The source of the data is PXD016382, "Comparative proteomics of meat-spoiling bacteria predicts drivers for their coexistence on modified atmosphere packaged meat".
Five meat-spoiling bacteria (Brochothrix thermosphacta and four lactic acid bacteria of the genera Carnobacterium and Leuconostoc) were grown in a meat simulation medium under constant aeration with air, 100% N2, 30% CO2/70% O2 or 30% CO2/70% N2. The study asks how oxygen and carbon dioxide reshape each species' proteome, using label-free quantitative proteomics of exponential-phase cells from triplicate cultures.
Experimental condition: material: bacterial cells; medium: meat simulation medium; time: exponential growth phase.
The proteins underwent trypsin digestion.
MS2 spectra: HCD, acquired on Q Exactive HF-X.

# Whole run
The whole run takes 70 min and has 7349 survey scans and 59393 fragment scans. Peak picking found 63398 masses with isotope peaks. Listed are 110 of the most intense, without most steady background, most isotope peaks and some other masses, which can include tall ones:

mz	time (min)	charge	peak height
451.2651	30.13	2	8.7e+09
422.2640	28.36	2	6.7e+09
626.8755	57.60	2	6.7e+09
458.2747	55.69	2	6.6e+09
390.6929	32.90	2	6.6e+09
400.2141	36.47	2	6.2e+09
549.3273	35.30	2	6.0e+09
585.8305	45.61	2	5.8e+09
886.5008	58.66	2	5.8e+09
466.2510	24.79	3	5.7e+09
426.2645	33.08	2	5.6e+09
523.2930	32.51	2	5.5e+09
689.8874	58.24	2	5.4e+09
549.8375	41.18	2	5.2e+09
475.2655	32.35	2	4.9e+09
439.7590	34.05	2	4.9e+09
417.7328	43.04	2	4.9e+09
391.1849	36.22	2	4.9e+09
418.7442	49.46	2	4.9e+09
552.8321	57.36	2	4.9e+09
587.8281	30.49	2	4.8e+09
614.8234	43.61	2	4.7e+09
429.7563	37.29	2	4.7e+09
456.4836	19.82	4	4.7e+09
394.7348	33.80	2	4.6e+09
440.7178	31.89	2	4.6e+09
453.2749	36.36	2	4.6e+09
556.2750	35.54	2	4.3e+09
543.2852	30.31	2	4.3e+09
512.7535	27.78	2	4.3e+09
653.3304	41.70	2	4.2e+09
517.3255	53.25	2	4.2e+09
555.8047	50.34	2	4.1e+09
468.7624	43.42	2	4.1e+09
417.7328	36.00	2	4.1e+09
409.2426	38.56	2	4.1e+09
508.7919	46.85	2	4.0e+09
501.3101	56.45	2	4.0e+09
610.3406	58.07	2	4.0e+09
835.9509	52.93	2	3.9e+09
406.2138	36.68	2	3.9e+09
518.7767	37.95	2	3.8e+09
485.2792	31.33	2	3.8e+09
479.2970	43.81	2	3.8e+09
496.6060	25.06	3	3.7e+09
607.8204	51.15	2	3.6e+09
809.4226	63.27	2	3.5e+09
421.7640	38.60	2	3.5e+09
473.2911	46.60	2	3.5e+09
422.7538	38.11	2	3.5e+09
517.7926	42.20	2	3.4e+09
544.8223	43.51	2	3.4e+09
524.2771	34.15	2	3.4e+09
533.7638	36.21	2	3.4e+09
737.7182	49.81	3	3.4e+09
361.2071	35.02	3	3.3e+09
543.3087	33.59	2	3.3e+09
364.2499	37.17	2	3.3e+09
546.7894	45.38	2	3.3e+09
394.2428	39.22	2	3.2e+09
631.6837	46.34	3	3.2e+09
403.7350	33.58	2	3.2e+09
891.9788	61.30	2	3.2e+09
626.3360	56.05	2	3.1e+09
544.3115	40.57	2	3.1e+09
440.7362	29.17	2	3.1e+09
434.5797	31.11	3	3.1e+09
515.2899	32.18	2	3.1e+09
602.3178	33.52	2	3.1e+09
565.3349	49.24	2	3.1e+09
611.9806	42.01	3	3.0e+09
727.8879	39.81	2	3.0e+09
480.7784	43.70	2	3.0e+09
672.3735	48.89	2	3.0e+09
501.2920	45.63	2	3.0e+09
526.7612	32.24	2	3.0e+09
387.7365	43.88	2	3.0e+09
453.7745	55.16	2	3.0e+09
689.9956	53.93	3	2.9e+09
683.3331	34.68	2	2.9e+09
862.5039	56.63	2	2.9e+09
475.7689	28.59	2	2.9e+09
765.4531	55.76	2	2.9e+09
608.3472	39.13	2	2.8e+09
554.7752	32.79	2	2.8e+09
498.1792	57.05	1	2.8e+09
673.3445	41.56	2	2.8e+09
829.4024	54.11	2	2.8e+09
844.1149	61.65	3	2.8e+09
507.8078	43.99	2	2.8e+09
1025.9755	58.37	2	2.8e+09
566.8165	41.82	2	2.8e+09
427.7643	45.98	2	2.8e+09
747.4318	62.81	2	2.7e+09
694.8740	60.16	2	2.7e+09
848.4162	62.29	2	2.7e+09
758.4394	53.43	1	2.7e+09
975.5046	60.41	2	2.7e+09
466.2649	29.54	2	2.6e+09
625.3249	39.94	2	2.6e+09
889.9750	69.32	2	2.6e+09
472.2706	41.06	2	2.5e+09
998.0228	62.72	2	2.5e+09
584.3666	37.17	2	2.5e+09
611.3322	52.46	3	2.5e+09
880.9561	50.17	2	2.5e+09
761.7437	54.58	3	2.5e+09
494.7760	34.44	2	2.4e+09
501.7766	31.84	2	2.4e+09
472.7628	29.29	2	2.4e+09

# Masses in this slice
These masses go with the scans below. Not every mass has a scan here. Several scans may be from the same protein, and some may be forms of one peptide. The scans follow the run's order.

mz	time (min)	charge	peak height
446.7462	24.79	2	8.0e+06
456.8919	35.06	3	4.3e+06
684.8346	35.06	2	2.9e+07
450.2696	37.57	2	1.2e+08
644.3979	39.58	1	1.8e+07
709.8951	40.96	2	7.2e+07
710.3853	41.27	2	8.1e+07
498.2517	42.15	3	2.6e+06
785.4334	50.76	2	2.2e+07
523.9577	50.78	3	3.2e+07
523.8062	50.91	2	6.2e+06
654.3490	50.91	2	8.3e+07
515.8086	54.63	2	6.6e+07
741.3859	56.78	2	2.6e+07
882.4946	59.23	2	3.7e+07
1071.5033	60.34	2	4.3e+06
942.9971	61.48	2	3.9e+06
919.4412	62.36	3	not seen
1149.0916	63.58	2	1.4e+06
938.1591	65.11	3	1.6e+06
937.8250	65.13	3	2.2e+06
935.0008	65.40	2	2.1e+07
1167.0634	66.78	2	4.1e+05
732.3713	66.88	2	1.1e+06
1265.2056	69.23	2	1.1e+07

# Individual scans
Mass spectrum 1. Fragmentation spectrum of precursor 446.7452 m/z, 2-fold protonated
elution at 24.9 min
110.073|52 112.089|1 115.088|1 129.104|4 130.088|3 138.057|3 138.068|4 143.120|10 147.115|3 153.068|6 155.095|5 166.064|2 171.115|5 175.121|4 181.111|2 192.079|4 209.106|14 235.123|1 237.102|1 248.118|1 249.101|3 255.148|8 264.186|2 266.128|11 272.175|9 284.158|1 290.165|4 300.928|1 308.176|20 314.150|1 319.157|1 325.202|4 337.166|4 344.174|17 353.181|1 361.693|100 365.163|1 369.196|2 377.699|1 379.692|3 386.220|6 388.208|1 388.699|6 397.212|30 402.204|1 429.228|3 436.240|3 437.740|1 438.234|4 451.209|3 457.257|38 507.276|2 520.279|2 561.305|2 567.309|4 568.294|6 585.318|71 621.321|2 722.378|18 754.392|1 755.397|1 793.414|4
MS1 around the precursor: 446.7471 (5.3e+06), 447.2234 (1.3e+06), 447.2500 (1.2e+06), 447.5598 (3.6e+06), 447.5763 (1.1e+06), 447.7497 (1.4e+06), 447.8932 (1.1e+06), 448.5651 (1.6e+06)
Annotated peaks: nothing assigned
Proposed peptide: not identified

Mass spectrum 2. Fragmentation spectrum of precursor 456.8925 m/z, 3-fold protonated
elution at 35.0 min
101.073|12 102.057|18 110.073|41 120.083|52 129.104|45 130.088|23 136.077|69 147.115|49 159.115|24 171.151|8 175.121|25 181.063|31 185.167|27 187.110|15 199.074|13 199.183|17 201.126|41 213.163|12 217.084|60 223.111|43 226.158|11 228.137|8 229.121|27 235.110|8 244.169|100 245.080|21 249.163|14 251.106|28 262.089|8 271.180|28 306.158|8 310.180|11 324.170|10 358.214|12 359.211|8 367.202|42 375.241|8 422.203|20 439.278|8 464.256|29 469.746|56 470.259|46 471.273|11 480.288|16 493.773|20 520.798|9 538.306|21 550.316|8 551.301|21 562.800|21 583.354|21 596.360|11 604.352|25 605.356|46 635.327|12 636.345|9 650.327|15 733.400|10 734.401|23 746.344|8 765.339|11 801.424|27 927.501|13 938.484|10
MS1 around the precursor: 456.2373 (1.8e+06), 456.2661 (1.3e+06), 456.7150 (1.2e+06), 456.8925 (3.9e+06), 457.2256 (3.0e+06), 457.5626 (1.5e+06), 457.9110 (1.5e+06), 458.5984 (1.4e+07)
Annotated peaks: 136.08 -> imm. Y | 217.08 -> a2 | 469.75 -> y8^2+ | 147.12 -> y1 | 129.10 -> y1-18 | 367.20 -> y3 | 110.07 -> imm. H | 801.42 -> y7 | 130.09 -> y1-17 | 562.80 -> y10^2+ | 245.08 -> b2 | 102.06 -> imm. E | 480.29 -> y4 | 310.18 -> y2 | 324.17 -> internal SVH | 938.48 -> y8 | 306.16 -> internal SVH-18
Proposed peptide: DESVHGTYIGYK
Match probability: 99%
Source protein: Ribonucleoside-diphosphate reductase subunit beta (nrdF, A0A9Q3SWH9)

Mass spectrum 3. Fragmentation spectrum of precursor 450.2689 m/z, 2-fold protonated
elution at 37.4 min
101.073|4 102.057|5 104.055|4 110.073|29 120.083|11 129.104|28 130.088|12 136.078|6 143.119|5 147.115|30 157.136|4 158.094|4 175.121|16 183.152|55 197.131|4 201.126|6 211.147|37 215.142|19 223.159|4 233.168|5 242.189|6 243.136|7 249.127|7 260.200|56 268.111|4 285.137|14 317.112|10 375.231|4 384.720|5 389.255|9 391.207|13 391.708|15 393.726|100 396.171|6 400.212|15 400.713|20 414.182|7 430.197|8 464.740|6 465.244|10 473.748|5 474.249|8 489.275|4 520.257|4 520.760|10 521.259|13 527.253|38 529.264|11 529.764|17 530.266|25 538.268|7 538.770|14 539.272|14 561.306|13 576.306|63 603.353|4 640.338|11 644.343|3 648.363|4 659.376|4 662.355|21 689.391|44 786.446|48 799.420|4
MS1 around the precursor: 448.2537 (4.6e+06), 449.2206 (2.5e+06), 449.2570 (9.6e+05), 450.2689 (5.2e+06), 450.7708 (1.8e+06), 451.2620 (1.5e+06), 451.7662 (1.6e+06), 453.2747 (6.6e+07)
Annotated peaks: 393.73 -> y7^2+ | 576.31 -> y5 | 260.20 -> y2 | 183.15 -> a2 | 786.45 -> y7 | 689.39 -> y6 | 527.25 -> internal PISND | 211.15 -> b2 | 147.12 -> y1 | 129.10 -> y1-18 | 130.09 -> y1-17 | 640.34 -> b6 | 317.11 -> internal SND | 430.20 -> internal ISND | 201.13 -> internal IS | 242.19 -> y2-18 | 384.72 -> y7-18^2+ | 375.23 -> y3 | 489.28 -> y4
Proposed peptide: IPISNDLK
Match probability: 99%
Source protein: Ribonucleoside-diphosphate reductase subunit beta (nrdF, A0A9Q3SWH9)

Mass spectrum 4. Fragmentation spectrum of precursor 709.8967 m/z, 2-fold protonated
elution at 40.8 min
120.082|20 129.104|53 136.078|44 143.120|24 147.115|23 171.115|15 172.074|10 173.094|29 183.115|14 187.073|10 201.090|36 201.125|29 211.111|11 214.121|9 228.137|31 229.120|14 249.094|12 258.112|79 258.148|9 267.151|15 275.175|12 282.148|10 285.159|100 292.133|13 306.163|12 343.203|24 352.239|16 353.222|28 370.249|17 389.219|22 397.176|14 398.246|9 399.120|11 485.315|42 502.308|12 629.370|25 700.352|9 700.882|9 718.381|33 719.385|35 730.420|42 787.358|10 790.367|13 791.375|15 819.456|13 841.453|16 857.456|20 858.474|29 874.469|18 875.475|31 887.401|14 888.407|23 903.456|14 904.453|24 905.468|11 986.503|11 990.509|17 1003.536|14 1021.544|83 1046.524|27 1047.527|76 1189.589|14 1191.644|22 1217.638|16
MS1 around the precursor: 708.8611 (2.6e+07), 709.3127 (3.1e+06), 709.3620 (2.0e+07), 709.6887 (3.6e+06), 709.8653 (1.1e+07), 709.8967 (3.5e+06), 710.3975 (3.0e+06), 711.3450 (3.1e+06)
Annotated peaks: 285.16 -> b3 | 1021.54 -> y9 | 129.10 -> y1-18 | 136.08 -> imm. Y | 485.32 -> y4 | 730.42 -> y7 | 228.14 -> b2 | 858.47 -> y8 | 629.37 -> y6 | 147.12 -> y1 | 1191.64 -> y11 | 370.25 -> y3-18 | 841.45 -> y8-17 | 267.15 -> b3-18 | 1003.54 -> y9-18 | 275.18 -> y2 | 211.11 -> b2-17 | 398.25 -> b4 | 258.15 -> y2-17
Proposed peptide: INGIYQTGSPLQK
Match probability: 99%
Source protein: Ribonucleoside-diphosphate reductase subunit beta (nrdF, A0A9Q3SWH9)
Further peaks fit a co-eluting peptide: AEGLGDGVSELGGQK (2+, m/z 708.86): 201.09 -> b2 | 258.11 -> b3 | 389.22 -> y4 | 502.31 -> y5 | 718.38 -> y7 | 874.47 -> y9 | 1046.52 -> y11

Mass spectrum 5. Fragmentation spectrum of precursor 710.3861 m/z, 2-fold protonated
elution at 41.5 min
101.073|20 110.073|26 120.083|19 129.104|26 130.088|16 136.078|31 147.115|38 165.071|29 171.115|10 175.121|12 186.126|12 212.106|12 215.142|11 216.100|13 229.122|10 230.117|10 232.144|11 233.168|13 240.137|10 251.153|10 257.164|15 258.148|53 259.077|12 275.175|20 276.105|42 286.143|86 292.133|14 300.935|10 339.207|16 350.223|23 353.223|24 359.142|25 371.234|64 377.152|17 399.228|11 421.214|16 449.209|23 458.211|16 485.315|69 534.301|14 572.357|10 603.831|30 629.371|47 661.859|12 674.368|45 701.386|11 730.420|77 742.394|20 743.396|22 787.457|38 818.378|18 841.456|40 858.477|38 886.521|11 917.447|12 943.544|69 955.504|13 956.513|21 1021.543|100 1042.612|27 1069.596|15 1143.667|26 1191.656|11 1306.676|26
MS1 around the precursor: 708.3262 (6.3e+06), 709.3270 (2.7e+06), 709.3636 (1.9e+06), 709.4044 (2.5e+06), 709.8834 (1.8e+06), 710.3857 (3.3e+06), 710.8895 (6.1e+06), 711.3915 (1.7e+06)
Compared with scan 4, the neutral mass is about 0.98 Da heavier. Recurring here: that scan's y1, y2, y4, y6, y7, y8, y9 and y11. Shifted by that mass: scan 4's b2 to 229.12, b3 to 286.14, b4 to 399.23.
Annotated peaks: 1021.54 -> y9 | 286.14 -> b3 | 730.42 -> y7 | 485.32 -> y4 | 371.23 -> y3-17 | 258.15 -> a3 | 629.37 -> y6 | 841.46 -> y8-17 | 147.12 -> y1 | 858.48 -> y8 | 136.08 -> imm. Y | 1306.68 -> y12 | 129.10 -> y1-18 | 449.21 -> internal N[+0.9840]GIY | 101.07 -> imm. Q | 275.18 -> y2 | 130.09 -> y1-17 | 339.21 -> internal PLQ | 257.16 -> y2-18 | 292.13 -> internal YQ | 212.11 -> internal QT-18 | 917.45 -> b9-18 | 701.39 -> precursor-18^2+ | 399.23 -> b4 | 1191.66 -> y11 | 229.12 -> b2 | 230.12 -> internal QT | 171.12 -> internal GI
Proposed peptide: IN[+0.9840]GIYQTGSPLQK
Match probability: 99%
Source protein: Ribonucleoside-diphosphate reductase subunit beta (nrdF, A0A9Q3SWH9)

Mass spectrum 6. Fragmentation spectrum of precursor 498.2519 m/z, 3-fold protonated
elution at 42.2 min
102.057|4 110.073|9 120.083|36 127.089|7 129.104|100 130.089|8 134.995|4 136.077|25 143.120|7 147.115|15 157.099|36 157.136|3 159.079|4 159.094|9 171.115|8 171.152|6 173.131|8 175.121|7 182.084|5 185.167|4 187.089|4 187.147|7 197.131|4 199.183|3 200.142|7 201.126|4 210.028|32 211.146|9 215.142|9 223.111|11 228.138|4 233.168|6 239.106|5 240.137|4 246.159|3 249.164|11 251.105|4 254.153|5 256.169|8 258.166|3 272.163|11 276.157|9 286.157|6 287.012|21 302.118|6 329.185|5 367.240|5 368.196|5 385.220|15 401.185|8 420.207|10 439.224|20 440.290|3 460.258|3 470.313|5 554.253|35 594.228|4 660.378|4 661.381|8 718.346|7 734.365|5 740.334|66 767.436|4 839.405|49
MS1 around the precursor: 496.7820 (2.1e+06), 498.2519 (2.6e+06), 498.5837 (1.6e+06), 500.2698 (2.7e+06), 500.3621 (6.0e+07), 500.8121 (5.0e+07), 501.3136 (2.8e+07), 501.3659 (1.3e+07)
Annotated peaks: nothing assigned
Proposed peptide: unidentified

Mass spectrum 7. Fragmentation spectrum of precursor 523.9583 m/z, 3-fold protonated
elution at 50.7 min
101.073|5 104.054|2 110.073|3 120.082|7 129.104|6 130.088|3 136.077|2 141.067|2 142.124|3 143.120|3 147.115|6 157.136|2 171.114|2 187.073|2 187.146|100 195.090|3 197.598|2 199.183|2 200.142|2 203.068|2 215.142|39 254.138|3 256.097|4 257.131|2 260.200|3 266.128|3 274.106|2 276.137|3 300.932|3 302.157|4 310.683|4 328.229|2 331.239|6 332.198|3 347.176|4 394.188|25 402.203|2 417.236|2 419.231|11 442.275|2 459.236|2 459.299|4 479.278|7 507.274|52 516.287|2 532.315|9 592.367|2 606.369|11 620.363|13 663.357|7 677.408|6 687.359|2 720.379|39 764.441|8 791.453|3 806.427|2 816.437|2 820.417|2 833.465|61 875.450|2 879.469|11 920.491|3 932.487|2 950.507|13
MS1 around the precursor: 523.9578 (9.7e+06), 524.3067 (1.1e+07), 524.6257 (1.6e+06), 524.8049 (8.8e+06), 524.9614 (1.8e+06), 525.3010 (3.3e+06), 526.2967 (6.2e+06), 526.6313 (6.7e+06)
Annotated peaks: 507.27 -> b5 | 394.19 -> b4 | 620.36 -> b6 | 950.51 -> y9 | 879.47 -> y8 | 606.37 -> y5 | 764.44 -> y7 | 479.28 -> a5 | 120.08 -> imm. F | 677.41 -> y6 | 129.10 -> y1-18 | 331.24 -> y3 | 147.12 -> y1 | 101.07 -> imm. Q | 347.18 -> internal AFQ | 256.10 -> internal ADS-18 | 310.68 -> b6^2+ | 459.30 -> y4 | 110.07 -> imm. H | 254.14 -> b5^2+ | 260.20 -> y2 | 130.09 -> y1-17 | 195.09 -> b2 | 266.13 -> b3 | 932.49 -> y9-18 | 592.37 -> a6 | 274.11 -> internal ADS | 197.60 -> b4^2+ | 806.43 -> b8 | 442.28 -> y4-17 | 875.45 -> b9-18
Proposed peptide: HGAQLLADSAFQALK
Match probability: 99%
Source protein: Hydroxymethylpyrimidine/phosphomethylpyrimidine kinase (thiD, A0A9Q3SVZ3)
Further peaks fit a co-eluting peptide: TILGMISNAK (2+, m/z 524.31): 215.14 -> b2 | 328.23 -> b3 | 332.20 -> y3 | 419.23 -> y4 | 532.32 -> y5 | 663.36 -> y6 | 720.38 -> y7 | 833.47 -> y8

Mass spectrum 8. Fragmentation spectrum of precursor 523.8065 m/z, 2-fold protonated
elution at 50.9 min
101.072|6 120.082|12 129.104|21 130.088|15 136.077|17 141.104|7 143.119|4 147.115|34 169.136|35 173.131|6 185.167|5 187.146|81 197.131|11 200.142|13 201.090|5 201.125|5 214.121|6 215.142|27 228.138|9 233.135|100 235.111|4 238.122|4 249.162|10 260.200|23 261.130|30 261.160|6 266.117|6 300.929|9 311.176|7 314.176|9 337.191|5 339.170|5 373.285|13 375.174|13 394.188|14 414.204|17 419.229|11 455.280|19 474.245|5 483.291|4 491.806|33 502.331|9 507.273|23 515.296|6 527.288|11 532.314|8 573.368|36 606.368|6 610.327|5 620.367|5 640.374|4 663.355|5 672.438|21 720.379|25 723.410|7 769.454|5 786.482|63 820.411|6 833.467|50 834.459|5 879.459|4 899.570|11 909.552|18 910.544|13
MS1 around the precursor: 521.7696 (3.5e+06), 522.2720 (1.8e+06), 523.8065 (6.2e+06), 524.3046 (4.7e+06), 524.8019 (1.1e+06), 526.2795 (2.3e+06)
Annotated peaks: 233.14 -> a2 | 786.48 -> y7 | 573.37 -> y5 | 147.12 -> y1 | 491.81 -> precursor-64^2+ | 261.13 -> b2 | 260.20 -> y2 | 129.10 -> y1-18 | 672.44 -> y6 | 414.20 -> internal NVAE | 130.09 -> y1-17 | 373.29 -> y3 | 375.17 -> b3 | 899.57 -> y8 | 197.13 -> b2-64 | 314.18 -> internal AEI | 502.33 -> y4 | 311.18 -> b3-64 | 723.41 -> b7-64 | 515.30 -> precursor-17^2+ | 474.25 -> b4 | 610.33 -> b6-64 | 769.45 -> y7-17
Proposed peptide: M[+15.9949]LNVAEIIK
Match probability: 99%
Source protein: Ribonucleoside-diphosphate reductase subunit beta (nrdF, A0A9Q3SWH9)
Further peaks fit a co-eluting peptide: TILGMISNAK (2+, m/z 524.31): 215.14 -> b2 | 419.23 -> y4 | 532.31 -> y5 | 663.36 -> y6 | 720.38 -> y7 | 833.47 -> y8

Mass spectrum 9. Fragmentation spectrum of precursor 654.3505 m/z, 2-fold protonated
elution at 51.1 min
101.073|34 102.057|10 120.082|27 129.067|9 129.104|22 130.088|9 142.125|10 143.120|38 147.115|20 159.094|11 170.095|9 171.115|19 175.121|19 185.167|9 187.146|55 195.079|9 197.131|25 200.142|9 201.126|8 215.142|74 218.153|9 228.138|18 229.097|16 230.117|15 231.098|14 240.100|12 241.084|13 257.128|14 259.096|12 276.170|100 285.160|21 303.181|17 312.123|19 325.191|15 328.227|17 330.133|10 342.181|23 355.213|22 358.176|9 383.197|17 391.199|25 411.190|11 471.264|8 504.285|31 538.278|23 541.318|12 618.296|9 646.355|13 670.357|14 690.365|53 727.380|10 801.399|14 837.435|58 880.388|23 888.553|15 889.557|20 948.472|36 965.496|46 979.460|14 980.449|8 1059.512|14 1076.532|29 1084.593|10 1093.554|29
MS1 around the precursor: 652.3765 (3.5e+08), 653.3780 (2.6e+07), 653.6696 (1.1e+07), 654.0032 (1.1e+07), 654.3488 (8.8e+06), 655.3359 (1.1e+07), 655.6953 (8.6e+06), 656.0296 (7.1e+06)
Annotated peaks: 276.17 -> y2 | 215.14 -> b2 | 837.44 -> y6 | 187.15 -> a2 | 690.37 -> y5 | 965.50 -> y7 | 948.47 -> y7-17 | 101.07 -> imm. Q | 504.29 -> y4 | 1093.55 -> y8 | 1076.53 -> y8-17 | 120.08 -> imm. F | 197.13 -> b2-18 | 391.20 -> y3 | 538.28 -> y8-18^2+ | 175.12 -> y1 | 325.19 -> b3-18 | 230.12 -> internal TQ | 257.13 -> internal QQ | 159.09 -> imm. W | 358.18 -> internal TQQ | 471.26 -> b4
Proposed peptide: LTQQFWLDTR
Match probability: 99%
Source protein: Ribonucleoside-diphosphate reductase subunit beta (nrdF, A0A9Q3SWH9)

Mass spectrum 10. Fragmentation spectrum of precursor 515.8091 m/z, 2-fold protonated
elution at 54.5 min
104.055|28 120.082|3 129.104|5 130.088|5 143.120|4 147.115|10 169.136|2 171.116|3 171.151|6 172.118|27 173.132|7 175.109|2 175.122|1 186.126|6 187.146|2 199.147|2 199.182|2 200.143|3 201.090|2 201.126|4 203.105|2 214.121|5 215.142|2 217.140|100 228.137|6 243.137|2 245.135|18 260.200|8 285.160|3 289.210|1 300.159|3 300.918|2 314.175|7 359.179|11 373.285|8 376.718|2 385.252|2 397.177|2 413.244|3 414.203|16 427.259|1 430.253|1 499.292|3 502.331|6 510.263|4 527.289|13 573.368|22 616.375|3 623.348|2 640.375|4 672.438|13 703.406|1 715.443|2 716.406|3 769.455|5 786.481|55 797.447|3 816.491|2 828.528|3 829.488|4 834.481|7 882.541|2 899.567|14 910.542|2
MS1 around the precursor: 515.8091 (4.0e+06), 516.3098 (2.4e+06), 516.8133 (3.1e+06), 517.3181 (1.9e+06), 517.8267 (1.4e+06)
Against scan 8, this peptide measures about 15.99 Da lighter. The peaks in common include scan 8's y1, y2, y3, y4, y5, y6, y7 and y8. Shifted by that mass: scan 8's b2 to 245.14, b3 to 359.18.
Annotated peaks: 217.14 -> a2 | 786.48 -> y7 | 104.06 -> imm. M | 573.37 -> y5 | 245.14 -> b2 | 414.20 -> internal NVAE | 899.57 -> y8 | 672.44 -> y6 | 359.18 -> b3 | 147.12 -> y1 | 260.20 -> y2 | 373.29 -> y3 | 314.18 -> internal AEI | 228.14 -> internal LN | 186.13 -> internal NV-28 | 502.33 -> y4 | 214.12 -> internal NV | 130.09 -> y1-17 | 129.10 -> y1-18 | 769.46 -> y7-17 | 143.12 -> internal VA-28 | 285.16 -> internal NVA | 300.16 -> internal VAE | 200.14 -> internal LN-28 | 413.24 -> internal VAEI | 171.12 -> internal VA | 201.09 -> internal AE | 882.54 -> y8-17 | 215.14 -> internal EI-28 | 243.14 -> internal EI | 427.26 -> internal AEII
Proposed peptide: MLNVAEIIK
Match probability: 99%
Source protein: Ribonucleoside-diphosphate reductase subunit beta (nrdF, A0A9Q3SWH9)

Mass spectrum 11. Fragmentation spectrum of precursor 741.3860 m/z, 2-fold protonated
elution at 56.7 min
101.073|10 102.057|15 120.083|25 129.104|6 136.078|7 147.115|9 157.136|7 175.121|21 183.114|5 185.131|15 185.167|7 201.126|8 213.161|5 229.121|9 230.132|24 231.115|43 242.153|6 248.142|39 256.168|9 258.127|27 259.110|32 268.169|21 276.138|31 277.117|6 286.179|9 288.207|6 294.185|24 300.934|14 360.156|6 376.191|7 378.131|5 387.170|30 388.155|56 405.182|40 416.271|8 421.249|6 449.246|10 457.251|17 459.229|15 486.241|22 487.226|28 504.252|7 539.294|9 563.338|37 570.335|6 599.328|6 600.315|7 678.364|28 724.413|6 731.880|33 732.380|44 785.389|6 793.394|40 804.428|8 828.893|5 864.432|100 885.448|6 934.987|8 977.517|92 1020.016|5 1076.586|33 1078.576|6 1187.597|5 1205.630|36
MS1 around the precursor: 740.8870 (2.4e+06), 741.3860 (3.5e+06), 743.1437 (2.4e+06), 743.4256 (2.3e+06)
Annotated peaks: 864.43 -> y7 | 977.52 -> y8 | 388.16 -> b3-17 | 732.38 -> precursor-18^2+ isotope | 793.39 -> y6 | 405.18 -> b3 | 248.14 -> a2 | 563.34 -> y4 | 1205.63 -> y10 | 1076.59 -> y9 | 731.88 -> precursor-18^2+ | 259.11 -> b2-17 | 276.14 -> b2 | 387.17 -> b3-18 | 678.36 -> y5 | 487.23 -> b4-17 | 258.13 -> b2-18 | 120.08 -> imm. F | 486.24 -> b4-18 | 175.12 -> y1 | 102.06 -> imm. E | 185.13 -> internal LA | 101.07 -> a1 | 229.12 -> internal EV | 201.13 -> internal EV-28 | 416.27 -> y3 | 157.14 -> internal LA-28 | 504.25 -> b4 | 600.32 -> b5-17 | 185.17 -> internal VL-28 | 376.19 -> internal FEV | 785.39 -> b7-18 | 599.33 -> b5-18 | 288.21 -> y2 | 242.15 -> internal QI | 378.13 -> internal DDF | 213.16 -> internal VL
Proposed peptide: QFEVLADDFQIR isolated at M+1
Match probability: 99%
Source protein: Hydroxymethylpyrimidine/phosphomethylpyrimidine kinase (thiD, A0A9Q3SVZ3)

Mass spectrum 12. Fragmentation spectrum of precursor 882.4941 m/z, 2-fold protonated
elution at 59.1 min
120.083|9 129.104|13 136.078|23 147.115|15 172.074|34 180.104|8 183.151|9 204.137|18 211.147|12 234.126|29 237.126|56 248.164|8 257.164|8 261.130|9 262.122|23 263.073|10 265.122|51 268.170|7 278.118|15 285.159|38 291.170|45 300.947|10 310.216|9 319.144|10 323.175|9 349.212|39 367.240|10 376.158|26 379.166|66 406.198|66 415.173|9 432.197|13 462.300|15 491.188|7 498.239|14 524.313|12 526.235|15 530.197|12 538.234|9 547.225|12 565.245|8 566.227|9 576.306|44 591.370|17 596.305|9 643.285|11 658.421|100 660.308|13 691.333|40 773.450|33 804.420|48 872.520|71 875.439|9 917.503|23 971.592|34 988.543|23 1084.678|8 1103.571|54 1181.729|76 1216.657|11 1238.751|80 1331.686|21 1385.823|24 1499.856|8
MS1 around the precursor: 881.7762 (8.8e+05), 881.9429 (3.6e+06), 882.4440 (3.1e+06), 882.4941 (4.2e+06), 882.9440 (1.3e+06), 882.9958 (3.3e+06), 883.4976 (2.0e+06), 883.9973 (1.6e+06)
Annotated peaks: 658.42 -> y6 | 1238.75 -> y12 | 1181.73 -> y11 | 872.52 -> y8 | 379.17 -> b3 | 237.13 -> a2 | 265.12 -> b2 | 349.21 -> y3 | 971.59 -> y9 | 773.45 -> y7 | 234.13 -> internal NF-28 | 1385.82 -> y13 | 262.12 -> internal NF | 136.08 -> imm. Y | 591.37 -> y11^2+ | 462.30 -> y4 | 278.12 -> internal YN | 147.12 -> y1 | 526.24 -> b4 | 498.24 -> a4 | 129.10 -> y1-18 | 211.15 -> internal PL | 524.31 -> internal PLVVD | 319.14 -> internal NFG | 367.24 -> internal GPLV | 183.15 -> internal PL-28 | 566.23 -> b5-17 | 310.22 -> internal PLV | 120.08 -> imm. F | 875.44 -> b8-17 | 565.25 -> b5-18 | 1084.68 -> y10 | 1499.86 -> y14 | 248.16 -> y2 | 268.17 -> internal GPL
Proposed peptide: TYNFGPLVVDPVITTK
Match probability: 99%
Source protein: Hydroxymethylpyrimidine/phosphomethylpyrimidine kinase (thiD, A0A9Q3SVZ3)

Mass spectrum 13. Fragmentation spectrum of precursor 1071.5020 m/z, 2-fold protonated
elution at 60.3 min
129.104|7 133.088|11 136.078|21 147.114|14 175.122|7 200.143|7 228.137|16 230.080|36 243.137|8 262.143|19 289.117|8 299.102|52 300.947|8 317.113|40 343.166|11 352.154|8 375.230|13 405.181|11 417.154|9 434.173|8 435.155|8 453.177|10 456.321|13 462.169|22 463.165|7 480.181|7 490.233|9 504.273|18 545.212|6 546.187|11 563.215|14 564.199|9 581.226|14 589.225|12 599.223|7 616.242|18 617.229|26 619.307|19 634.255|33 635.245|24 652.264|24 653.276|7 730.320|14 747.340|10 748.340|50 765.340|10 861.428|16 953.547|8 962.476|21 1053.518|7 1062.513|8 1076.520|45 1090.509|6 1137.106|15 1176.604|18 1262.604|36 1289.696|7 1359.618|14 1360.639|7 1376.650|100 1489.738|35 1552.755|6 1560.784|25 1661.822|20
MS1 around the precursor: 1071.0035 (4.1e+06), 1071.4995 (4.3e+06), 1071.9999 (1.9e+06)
Annotated peaks: 1376.65 -> y11 | 299.10 -> b3-18 | 748.34 -> y6 | 1076.52 -> y9 | 317.11 -> b3 | 230.08 -> b2 | 1262.60 -> y10 | 1489.74 -> y12 | 634.26 -> b6-18 | 1560.78 -> y13 | 652.26 -> b6 | 635.25 -> b6-17 | 462.17 -> b4-18 | 962.48 -> y8 | 136.08 -> imm. Y | 1661.82 -> y14 | 262.14 -> y2 | 619.31 -> y5 | 504.27 -> y4 | 861.43 -> y7 | 228.14 -> internal IN | 581.23 -> b5 | 563.22 -> b5-18 | 1359.62 -> y11-17 | 147.11 -> y1 | 375.23 -> y3 | 747.34 -> b7-18 | 564.20 -> b5-17 | 289.12 -> a3 | 352.15 -> internal SYT | 243.14 -> internal IE | 129.10 -> y1-18 | 480.18 -> b4 | 200.14 -> internal IN-28
Proposed peptide: DNSYTAINWNTIEDELDK isolated at M+1
Match probability: 99%
Source protein: Ribonucleoside-diphosphate reductase subunit beta (nrdF, A0A9Q3SWH9)

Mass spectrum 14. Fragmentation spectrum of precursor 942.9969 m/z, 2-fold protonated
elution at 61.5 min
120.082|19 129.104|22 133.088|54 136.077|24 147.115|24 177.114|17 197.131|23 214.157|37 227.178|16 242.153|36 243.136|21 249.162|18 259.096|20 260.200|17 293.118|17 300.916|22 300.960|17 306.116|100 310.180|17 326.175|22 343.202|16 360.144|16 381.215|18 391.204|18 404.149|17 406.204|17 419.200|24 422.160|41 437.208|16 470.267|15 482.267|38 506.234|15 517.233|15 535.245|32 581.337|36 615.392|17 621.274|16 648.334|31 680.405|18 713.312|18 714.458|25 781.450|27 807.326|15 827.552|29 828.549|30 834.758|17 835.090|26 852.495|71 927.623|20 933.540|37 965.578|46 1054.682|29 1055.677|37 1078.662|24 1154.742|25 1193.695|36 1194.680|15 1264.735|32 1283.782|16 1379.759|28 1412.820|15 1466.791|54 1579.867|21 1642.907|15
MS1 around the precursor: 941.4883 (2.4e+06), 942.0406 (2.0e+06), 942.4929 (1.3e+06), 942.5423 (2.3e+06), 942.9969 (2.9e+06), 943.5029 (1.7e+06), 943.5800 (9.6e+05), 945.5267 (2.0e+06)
Annotated peaks: 306.12 -> b3 | 852.50 -> y8 | 1466.79 -> y14 | 965.58 -> y9 | 482.27 -> y4 | 1193.70 -> y11 | 581.34 -> y5 | 1264.74 -> y12 | 1379.76 -> y13 | 781.45 -> y7 | 147.12 -> y1 | 419.20 -> b4 | 1078.66 -> y10 | 136.08 -> imm. Y | 129.10 -> y1-18 | 1579.87 -> y15 | 391.20 -> a4 | 381.22 -> y3 | 680.41 -> y6 | 310.18 -> y2 | 227.18 -> internal LI | 506.23 -> b5 | 807.33 -> b8
Proposed peptide: TGM[+15.9949]LSDADLIATVVTAYK
Match probability: 99%
Source protein: Hydroxymethylpyrimidine/phosphomethylpyrimidine kinase (thiD, A0A9Q3SVZ3)

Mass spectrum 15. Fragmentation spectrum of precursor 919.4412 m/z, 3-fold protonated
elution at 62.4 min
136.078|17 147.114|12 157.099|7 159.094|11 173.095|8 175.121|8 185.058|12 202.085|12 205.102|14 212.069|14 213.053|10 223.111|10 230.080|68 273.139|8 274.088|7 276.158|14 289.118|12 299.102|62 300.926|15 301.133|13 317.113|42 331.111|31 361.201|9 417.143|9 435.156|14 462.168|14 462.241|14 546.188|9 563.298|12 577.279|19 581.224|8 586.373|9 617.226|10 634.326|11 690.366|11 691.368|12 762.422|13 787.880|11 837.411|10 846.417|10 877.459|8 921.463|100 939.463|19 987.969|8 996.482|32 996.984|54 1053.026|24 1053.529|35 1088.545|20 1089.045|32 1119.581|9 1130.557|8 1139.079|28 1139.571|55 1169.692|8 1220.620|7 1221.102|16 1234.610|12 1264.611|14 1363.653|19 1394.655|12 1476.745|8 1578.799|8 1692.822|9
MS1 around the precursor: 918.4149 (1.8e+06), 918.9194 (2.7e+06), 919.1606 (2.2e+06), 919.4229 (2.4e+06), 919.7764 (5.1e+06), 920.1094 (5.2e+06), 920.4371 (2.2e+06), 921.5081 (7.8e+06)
Annotated peaks: 230.08 -> b2 | 299.10 -> b3-18 | 1139.57 -> y19^2+ isotope | 996.98 -> y16^2+ isotope | 317.11 -> b3 | 1053.53 -> y17^2+ isotope | 1089.05 -> y18^2+ isotope | 996.48 -> y16^2+ | 1139.08 -> y19^2+ | 1053.03 -> y17^2+ | 1088.55 -> y18^2+ | 1363.65 -> y11 | 939.46 -> y15^2+ | 136.08 -> imm. Y | 462.24 -> y3 | 212.07 -> b2-18 | 462.17 -> b4-18 | 276.16 -> y2 | 301.13 -> internal NW | 762.42 -> y6 | 1234.61 -> y10 | 202.09 -> a2 | 147.11 -> y1 | 289.12 -> a3 | 159.09 -> imm. W | 634.33 -> y5 | 846.42 -> y14^2+ | 213.05 -> b2-17 | 837.41 -> y14-18^2+ | 223.11 -> y3-17^2+ | 1119.58 -> y9 | 877.46 -> y7 | 581.22 -> b5 | 1476.75 -> y12 | 173.10 -> internal TA | 273.14 -> y4-18^2+ | 987.97 -> y16-17^2+ | 1130.56 -> y19-17^2+
Proposed peptide: DNSYTAINWNTIEDELDKATWEK
Match probability: 99%
Source protein: Ribonucleoside-diphosphate reductase subunit beta (nrdF, A0A9Q3SWH9)

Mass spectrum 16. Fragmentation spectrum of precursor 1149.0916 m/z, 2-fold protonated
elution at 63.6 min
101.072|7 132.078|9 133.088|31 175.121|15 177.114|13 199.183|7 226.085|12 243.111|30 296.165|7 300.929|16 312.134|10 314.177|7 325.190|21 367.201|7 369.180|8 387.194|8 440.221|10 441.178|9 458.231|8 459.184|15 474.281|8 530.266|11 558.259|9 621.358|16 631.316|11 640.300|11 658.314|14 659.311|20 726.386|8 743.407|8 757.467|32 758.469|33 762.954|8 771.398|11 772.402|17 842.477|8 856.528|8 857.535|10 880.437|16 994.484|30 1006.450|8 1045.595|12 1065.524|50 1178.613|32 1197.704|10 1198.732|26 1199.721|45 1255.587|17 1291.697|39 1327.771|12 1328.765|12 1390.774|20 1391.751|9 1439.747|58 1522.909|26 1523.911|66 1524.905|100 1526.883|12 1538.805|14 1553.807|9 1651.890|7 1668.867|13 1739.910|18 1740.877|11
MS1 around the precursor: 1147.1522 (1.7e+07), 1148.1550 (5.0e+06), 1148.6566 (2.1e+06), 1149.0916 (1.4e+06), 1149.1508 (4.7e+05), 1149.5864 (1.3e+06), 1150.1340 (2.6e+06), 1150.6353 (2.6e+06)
Annotated peaks: 1065.52 -> y9 | 1291.70 -> y11 | 1178.61 -> y10 | 994.48 -> y8 | 243.11 -> b2 | 1390.77 -> y12 | 1739.91 -> y15 | 880.44 -> y7 | 621.36 -> y4 | 459.18 -> b4 | 175.12 -> y1 | 1668.87 -> y14 | 226.09 -> b2-17 | 530.27 -> a5 | 312.13 -> b3-18 | 558.26 -> b5 | 441.18 -> b4-18 | 1553.81 -> y13 | 387.19 -> internal SEVA | 474.28 -> y3 | 1006.45 -> b9 | 101.07 -> imm. Q
Proposed peptide: NQSEVADYVLLANGSDFWLR
Match probability: 90%
Source protein: Hydroxymethylpyrimidine/phosphomethylpyrimidine kinase (thiD, A0A9Q3SVZ3)

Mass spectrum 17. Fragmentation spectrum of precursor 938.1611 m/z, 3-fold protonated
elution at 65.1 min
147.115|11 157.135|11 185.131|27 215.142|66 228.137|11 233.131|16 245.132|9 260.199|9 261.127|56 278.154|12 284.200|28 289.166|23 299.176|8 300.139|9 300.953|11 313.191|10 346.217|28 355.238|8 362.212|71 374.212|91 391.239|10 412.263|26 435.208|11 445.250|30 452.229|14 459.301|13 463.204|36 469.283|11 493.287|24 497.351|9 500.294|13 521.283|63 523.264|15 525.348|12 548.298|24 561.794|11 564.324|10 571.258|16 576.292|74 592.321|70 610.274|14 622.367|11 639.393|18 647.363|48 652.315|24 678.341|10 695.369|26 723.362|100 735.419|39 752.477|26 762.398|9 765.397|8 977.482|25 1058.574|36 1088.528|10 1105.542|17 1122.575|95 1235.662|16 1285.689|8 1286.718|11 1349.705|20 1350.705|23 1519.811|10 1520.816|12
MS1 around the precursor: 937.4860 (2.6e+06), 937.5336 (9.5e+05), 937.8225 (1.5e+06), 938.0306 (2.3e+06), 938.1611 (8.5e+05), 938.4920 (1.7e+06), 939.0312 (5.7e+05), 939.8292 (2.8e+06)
Annotated peaks: 647.36 -> y6 | 977.48 -> y9 | 1105.54 -> y10 | 571.26 -> b5-17 | 459.30 -> y4 | 147.12 -> y1 | 1088.53 -> y10-17 | 260.20 -> y2 | 762.40 -> y7 | 765.40 -> y14-18^2+
Proposed peptide: QTMNLVFGGLTTLDTLQSQDGMAQLK isolated at M+2
Match probability: 55%
Source protein: Ribonucleoside-diphosphate reductase subunit beta (nrdF, A0A9Q3SWH9), if the peptide is right

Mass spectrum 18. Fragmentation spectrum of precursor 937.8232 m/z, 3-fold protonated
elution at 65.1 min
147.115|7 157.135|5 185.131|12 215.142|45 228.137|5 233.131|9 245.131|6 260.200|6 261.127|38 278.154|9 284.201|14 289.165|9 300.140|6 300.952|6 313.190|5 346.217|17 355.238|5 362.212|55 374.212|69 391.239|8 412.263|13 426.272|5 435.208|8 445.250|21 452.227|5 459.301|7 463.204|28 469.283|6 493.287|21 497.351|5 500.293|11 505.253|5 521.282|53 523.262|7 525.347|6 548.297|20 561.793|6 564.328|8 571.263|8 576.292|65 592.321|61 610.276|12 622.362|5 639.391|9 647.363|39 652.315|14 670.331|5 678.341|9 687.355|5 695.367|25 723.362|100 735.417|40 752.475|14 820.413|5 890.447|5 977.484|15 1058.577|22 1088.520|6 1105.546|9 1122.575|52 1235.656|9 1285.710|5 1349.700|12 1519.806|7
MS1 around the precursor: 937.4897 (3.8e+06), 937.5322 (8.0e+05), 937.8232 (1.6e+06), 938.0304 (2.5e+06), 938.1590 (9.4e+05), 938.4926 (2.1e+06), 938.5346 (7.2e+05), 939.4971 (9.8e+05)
Annotated peaks: 647.36 -> y6 | 977.48 -> y9 | 1105.55 -> y10 | 571.26 -> b5-17 | 459.30 -> y4 | 147.12 -> y1 | 1088.52 -> y10-17 | 260.20 -> y2 | 670.33 -> b6-17 | 890.45 -> y8 | 687.36 -> b6
Proposed peptide: QTMNLVFGGLTTLDTLQSQDGMAQLK isolated at M+1
Match probability: 90%
Source protein: Ribonucleoside-diphosphate reductase subunit beta (nrdF, A0A9Q3SWH9)

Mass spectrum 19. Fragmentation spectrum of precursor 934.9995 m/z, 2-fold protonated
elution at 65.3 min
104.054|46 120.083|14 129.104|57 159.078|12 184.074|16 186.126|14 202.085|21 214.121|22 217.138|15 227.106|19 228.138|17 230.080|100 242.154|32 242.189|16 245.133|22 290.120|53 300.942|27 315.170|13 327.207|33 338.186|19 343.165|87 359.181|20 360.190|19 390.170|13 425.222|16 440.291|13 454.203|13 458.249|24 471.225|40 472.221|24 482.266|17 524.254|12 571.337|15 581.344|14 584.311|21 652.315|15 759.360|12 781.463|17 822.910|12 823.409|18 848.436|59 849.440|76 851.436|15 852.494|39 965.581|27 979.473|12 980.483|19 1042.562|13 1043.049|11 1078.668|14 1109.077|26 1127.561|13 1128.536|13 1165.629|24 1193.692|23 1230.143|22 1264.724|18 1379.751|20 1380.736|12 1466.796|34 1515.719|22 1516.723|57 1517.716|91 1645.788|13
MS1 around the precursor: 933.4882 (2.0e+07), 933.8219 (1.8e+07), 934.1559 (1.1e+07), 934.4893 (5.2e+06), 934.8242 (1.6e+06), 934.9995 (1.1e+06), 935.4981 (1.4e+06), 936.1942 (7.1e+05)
Compared with scan 14, the neutral mass is about 15.99 Da lighter. Shared peaks include that scan's y7, y8, y9, y10, y11, y12, y13 and y14. Moved by the same mass: scan 14's b3 to 290.12.
Annotated peaks: 129.10 -> y1-18 | 290.12 -> b3 | 104.05 -> imm. M | 852.49 -> y8 | 1466.80 -> y14 | 965.58 -> y9 | 1193.69 -> y11 | 1379.75 -> y13 | 1264.72 -> y12 | 482.27 -> y4 | 781.46 -> y7 | 1078.67 -> y10 | 159.08 -> b2
Proposed peptide: TGMLSDADLIATVVTAYK
Match probability: 99%
Source protein: Hydroxymethylpyrimidine/phosphomethylpyrimidine kinase (thiD, A0A9Q3SVZ3)

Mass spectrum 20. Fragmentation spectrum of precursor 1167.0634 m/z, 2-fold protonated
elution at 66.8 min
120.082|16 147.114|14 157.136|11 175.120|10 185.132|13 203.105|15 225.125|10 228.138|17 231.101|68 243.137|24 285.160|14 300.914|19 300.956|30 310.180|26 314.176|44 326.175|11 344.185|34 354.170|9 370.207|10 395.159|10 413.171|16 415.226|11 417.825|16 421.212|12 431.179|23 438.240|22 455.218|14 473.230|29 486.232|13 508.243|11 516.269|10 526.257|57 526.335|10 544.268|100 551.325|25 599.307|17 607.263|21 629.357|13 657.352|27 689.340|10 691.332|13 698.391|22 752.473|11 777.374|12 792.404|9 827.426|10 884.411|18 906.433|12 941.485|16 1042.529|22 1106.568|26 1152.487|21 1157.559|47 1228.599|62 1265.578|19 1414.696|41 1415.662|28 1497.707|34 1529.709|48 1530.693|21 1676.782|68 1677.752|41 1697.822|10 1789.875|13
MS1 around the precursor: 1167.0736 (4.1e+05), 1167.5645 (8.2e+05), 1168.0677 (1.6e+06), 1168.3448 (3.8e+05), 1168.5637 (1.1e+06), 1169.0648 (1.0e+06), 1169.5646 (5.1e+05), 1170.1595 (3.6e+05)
Annotated peaks: 544.27 -> b5 | 231.10 -> b2 | 1676.78 -> y13 | 1228.60 -> y10 | 526.26 -> b5-18 | 1529.71 -> y12 | 1157.56 -> y9 | 314.18 -> internal IEA | 344.19 -> b3 | 473.23 -> b4 | 657.35 -> b6 | 310.18 -> y2 | 551.33 -> y4 | 243.14 -> internal EI | 438.24 -> y3 | 698.39 -> y5 | 1042.53 -> y8 | 941.49 -> y7 | 120.08 -> imm. F | 203.11 -> a2 | 455.22 -> b4-18 | 147.11 -> y1 | 185.13 -> internal AI | 629.36 -> a6 | 1789.88 -> y14 | 421.21 -> y3-17 | 157.14 -> internal AI-28 | 326.18 -> b3-18 | 516.27 -> a5 | 225.13 -> internal EI-18
Proposed peptide: TEIEAIFDWADTNEFLQYK
Match probability: 99%
Source protein: Ribonucleoside-diphosphate reductase subunit beta (nrdF, A0A9Q3SWH9)

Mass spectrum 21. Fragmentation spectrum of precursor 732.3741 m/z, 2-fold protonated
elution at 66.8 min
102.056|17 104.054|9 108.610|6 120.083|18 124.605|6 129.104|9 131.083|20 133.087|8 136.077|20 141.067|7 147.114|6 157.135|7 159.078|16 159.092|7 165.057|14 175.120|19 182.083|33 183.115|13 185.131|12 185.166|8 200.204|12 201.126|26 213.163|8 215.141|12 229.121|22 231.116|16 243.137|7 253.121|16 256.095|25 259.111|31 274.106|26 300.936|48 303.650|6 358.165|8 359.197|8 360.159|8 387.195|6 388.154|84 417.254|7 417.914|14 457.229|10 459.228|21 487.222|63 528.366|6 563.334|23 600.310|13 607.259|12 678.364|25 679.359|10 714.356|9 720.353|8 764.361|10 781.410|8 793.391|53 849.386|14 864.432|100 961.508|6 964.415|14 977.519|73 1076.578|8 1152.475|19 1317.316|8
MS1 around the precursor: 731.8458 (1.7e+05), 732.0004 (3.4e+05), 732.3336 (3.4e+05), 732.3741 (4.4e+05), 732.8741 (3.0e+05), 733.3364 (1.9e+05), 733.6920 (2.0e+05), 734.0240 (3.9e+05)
Annotated peaks: 864.43 -> y7 | 388.15 -> b3 | 977.52 -> y8 | 487.22 -> b4 | 793.39 -> y6 | 259.11 -> b2 | 201.13 -> internal EV-28 | 678.36 -> y5 | 563.33 -> y4 | 229.12 -> internal EV | 459.23 -> a4 | 175.12 -> y1 | 120.08 -> imm. F | 102.06 -> imm. E | 231.12 -> a2 | 600.31 -> b5 | 185.13 -> internal LA | 360.16 -> a3 | 1076.58 -> y9 | 213.16 -> internal VL | 185.17 -> internal VL-28 | 157.14 -> internal LA-28
Proposed peptide: [-17.0265]-QFEVLADDFQIR
Match probability: 99%
Source protein: Hydroxymethylpyrimidine/phosphomethylpyrimidine kinase (thiD, A0A9Q3SVZ3)

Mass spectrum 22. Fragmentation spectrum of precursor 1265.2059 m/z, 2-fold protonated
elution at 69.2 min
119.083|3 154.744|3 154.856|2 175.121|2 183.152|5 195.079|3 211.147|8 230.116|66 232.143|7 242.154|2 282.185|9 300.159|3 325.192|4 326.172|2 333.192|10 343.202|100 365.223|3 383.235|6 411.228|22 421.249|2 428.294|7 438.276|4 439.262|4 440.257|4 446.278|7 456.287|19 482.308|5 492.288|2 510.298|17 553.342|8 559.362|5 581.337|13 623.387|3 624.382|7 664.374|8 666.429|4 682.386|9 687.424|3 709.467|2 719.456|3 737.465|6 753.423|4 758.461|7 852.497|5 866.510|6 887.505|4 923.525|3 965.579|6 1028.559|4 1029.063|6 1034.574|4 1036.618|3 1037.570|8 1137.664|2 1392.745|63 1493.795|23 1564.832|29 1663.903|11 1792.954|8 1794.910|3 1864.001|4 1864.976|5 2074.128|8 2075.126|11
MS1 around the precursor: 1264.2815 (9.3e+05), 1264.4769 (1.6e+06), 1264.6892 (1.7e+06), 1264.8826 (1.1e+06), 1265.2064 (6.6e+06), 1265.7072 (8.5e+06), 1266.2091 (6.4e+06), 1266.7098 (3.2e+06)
Annotated peaks: 343.20 -> b3 | 230.12 -> b2 | 1392.75 -> y12 | 1564.83 -> y14 | 1493.80 -> y13 | 411.23 -> internal PLAE | 456.29 -> b4 | 510.30 -> internal PLAEV | 581.34 -> internal PLAEVA | 1663.90 -> y15 | 2075.13 -> y19 isotope | 333.19 -> y3 | 282.19 -> internal PLA | 211.15 -> internal LP | 1037.57 -> y19^2+ | 553.34 -> b5 | 2074.13 -> y19 | 1792.95 -> y16 | 758.46 -> y7 | 428.29 -> a4 | 446.28 -> y4 | 232.14 -> y2 | 737.47 -> b7 | 1029.06 -> y19-18^2+ isotope | 866.51 -> b8 | 965.58 -> b9 | 559.36 -> y5 | 183.15 -> internal LP-28 | 666.43 -> b6 | 438.28 -> b4-18 | 1034.57 -> y9 | 887.51 -> y8 | 325.19 -> b3-18 | 1028.56 -> y19-18^2+ | 439.26 -> b4-17 | 1036.62 -> b10 | 687.42 -> y6 | 719.46 -> b7-18 | 300.16 -> internal AEV | 1137.66 -> b11 | 326.17 -> b3-17 | 242.15 -> internal QL | 175.12 -> y1 | 709.47 -> a7
Proposed peptide: TQLLPLAEVATPNFFEAQLLTGR
Match probability: 99%
Source protein: Hydroxymethylpyrimidine/phosphomethylpyrimidine kinase (thiD, A0A9Q3SVZ3)

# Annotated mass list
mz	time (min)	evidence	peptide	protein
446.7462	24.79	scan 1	not assigned	-
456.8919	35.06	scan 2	DESVHGTYIGYK	nrdF
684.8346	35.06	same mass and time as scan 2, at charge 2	DESVHGTYIGYK	nrdF
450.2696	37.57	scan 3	IPISNDLK	nrdF
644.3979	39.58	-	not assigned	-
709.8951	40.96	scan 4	INGIYQTGSPLQK	nrdF
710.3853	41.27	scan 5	IN[+0.9840]GIYQTGSPLQK	nrdF
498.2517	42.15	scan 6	not assigned	-
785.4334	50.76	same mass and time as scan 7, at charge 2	HGAQLLADSAFQALK	thiD
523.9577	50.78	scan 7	HGAQLLADSAFQALK	thiD
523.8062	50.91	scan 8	M[+15.9949]LNVAEIIK	nrdF
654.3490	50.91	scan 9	LTQQFWLDTR	nrdF
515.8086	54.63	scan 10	MLNVAEIIK	nrdF
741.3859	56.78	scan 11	QFEVLADDFQIR isolated at M+1	thiD
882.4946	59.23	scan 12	TYNFGPLVVDPVITTK	thiD
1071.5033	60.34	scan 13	DNSYTAINWNTIEDELDK isolated at M+1	nrdF
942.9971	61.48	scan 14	TGM[+15.9949]LSDADLIATVVTAYK	thiD
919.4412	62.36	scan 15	DNSYTAINWNTIEDELDKATWEK	nrdF
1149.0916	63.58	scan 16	NQSEVADYVLLANGSDFWLR	thiD
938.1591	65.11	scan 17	QTMNLVFGGLTTLDTLQSQDGMAQLK isolated at M+2 (uncertain)	nrdF, if the peptide is right
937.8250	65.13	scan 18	QTMNLVFGGLTTLDTLQSQDGMAQLK isolated at M+1	nrdF
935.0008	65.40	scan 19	TGMLSDADLIATVVTAYK	thiD
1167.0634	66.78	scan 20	TEIEAIFDWADTNEFLQYK	nrdF
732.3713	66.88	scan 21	[-17.0265]-QFEVLADDFQIR	thiD
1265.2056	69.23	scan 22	TQLLPLAEVATPNFFEAQLLTGR	thiD

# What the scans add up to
- Scans 2, 3, 4, 5, 8, 9, 10, 13, 15, 18 and 20: 9 peptides of Ribonucleoside-diphosphate reductase subunit beta (nrdF, A0A9Q3SWH9). These scans cover residues 6-46, 58-83, 120-138, 142-154, 182-190 and 195-206 of its 325 residues. Scan 17 may belong here too.
- Scans 7, 11, 12, 14, 16, 19, 21 and 22: 6 peptides of Hydroxymethylpyrimidine/phosphomethylpyrimidine kinase (thiD, A0A9Q3SVZ3). These scans cover residues 64-75, 79-150 and 183-202 of its 268 residues.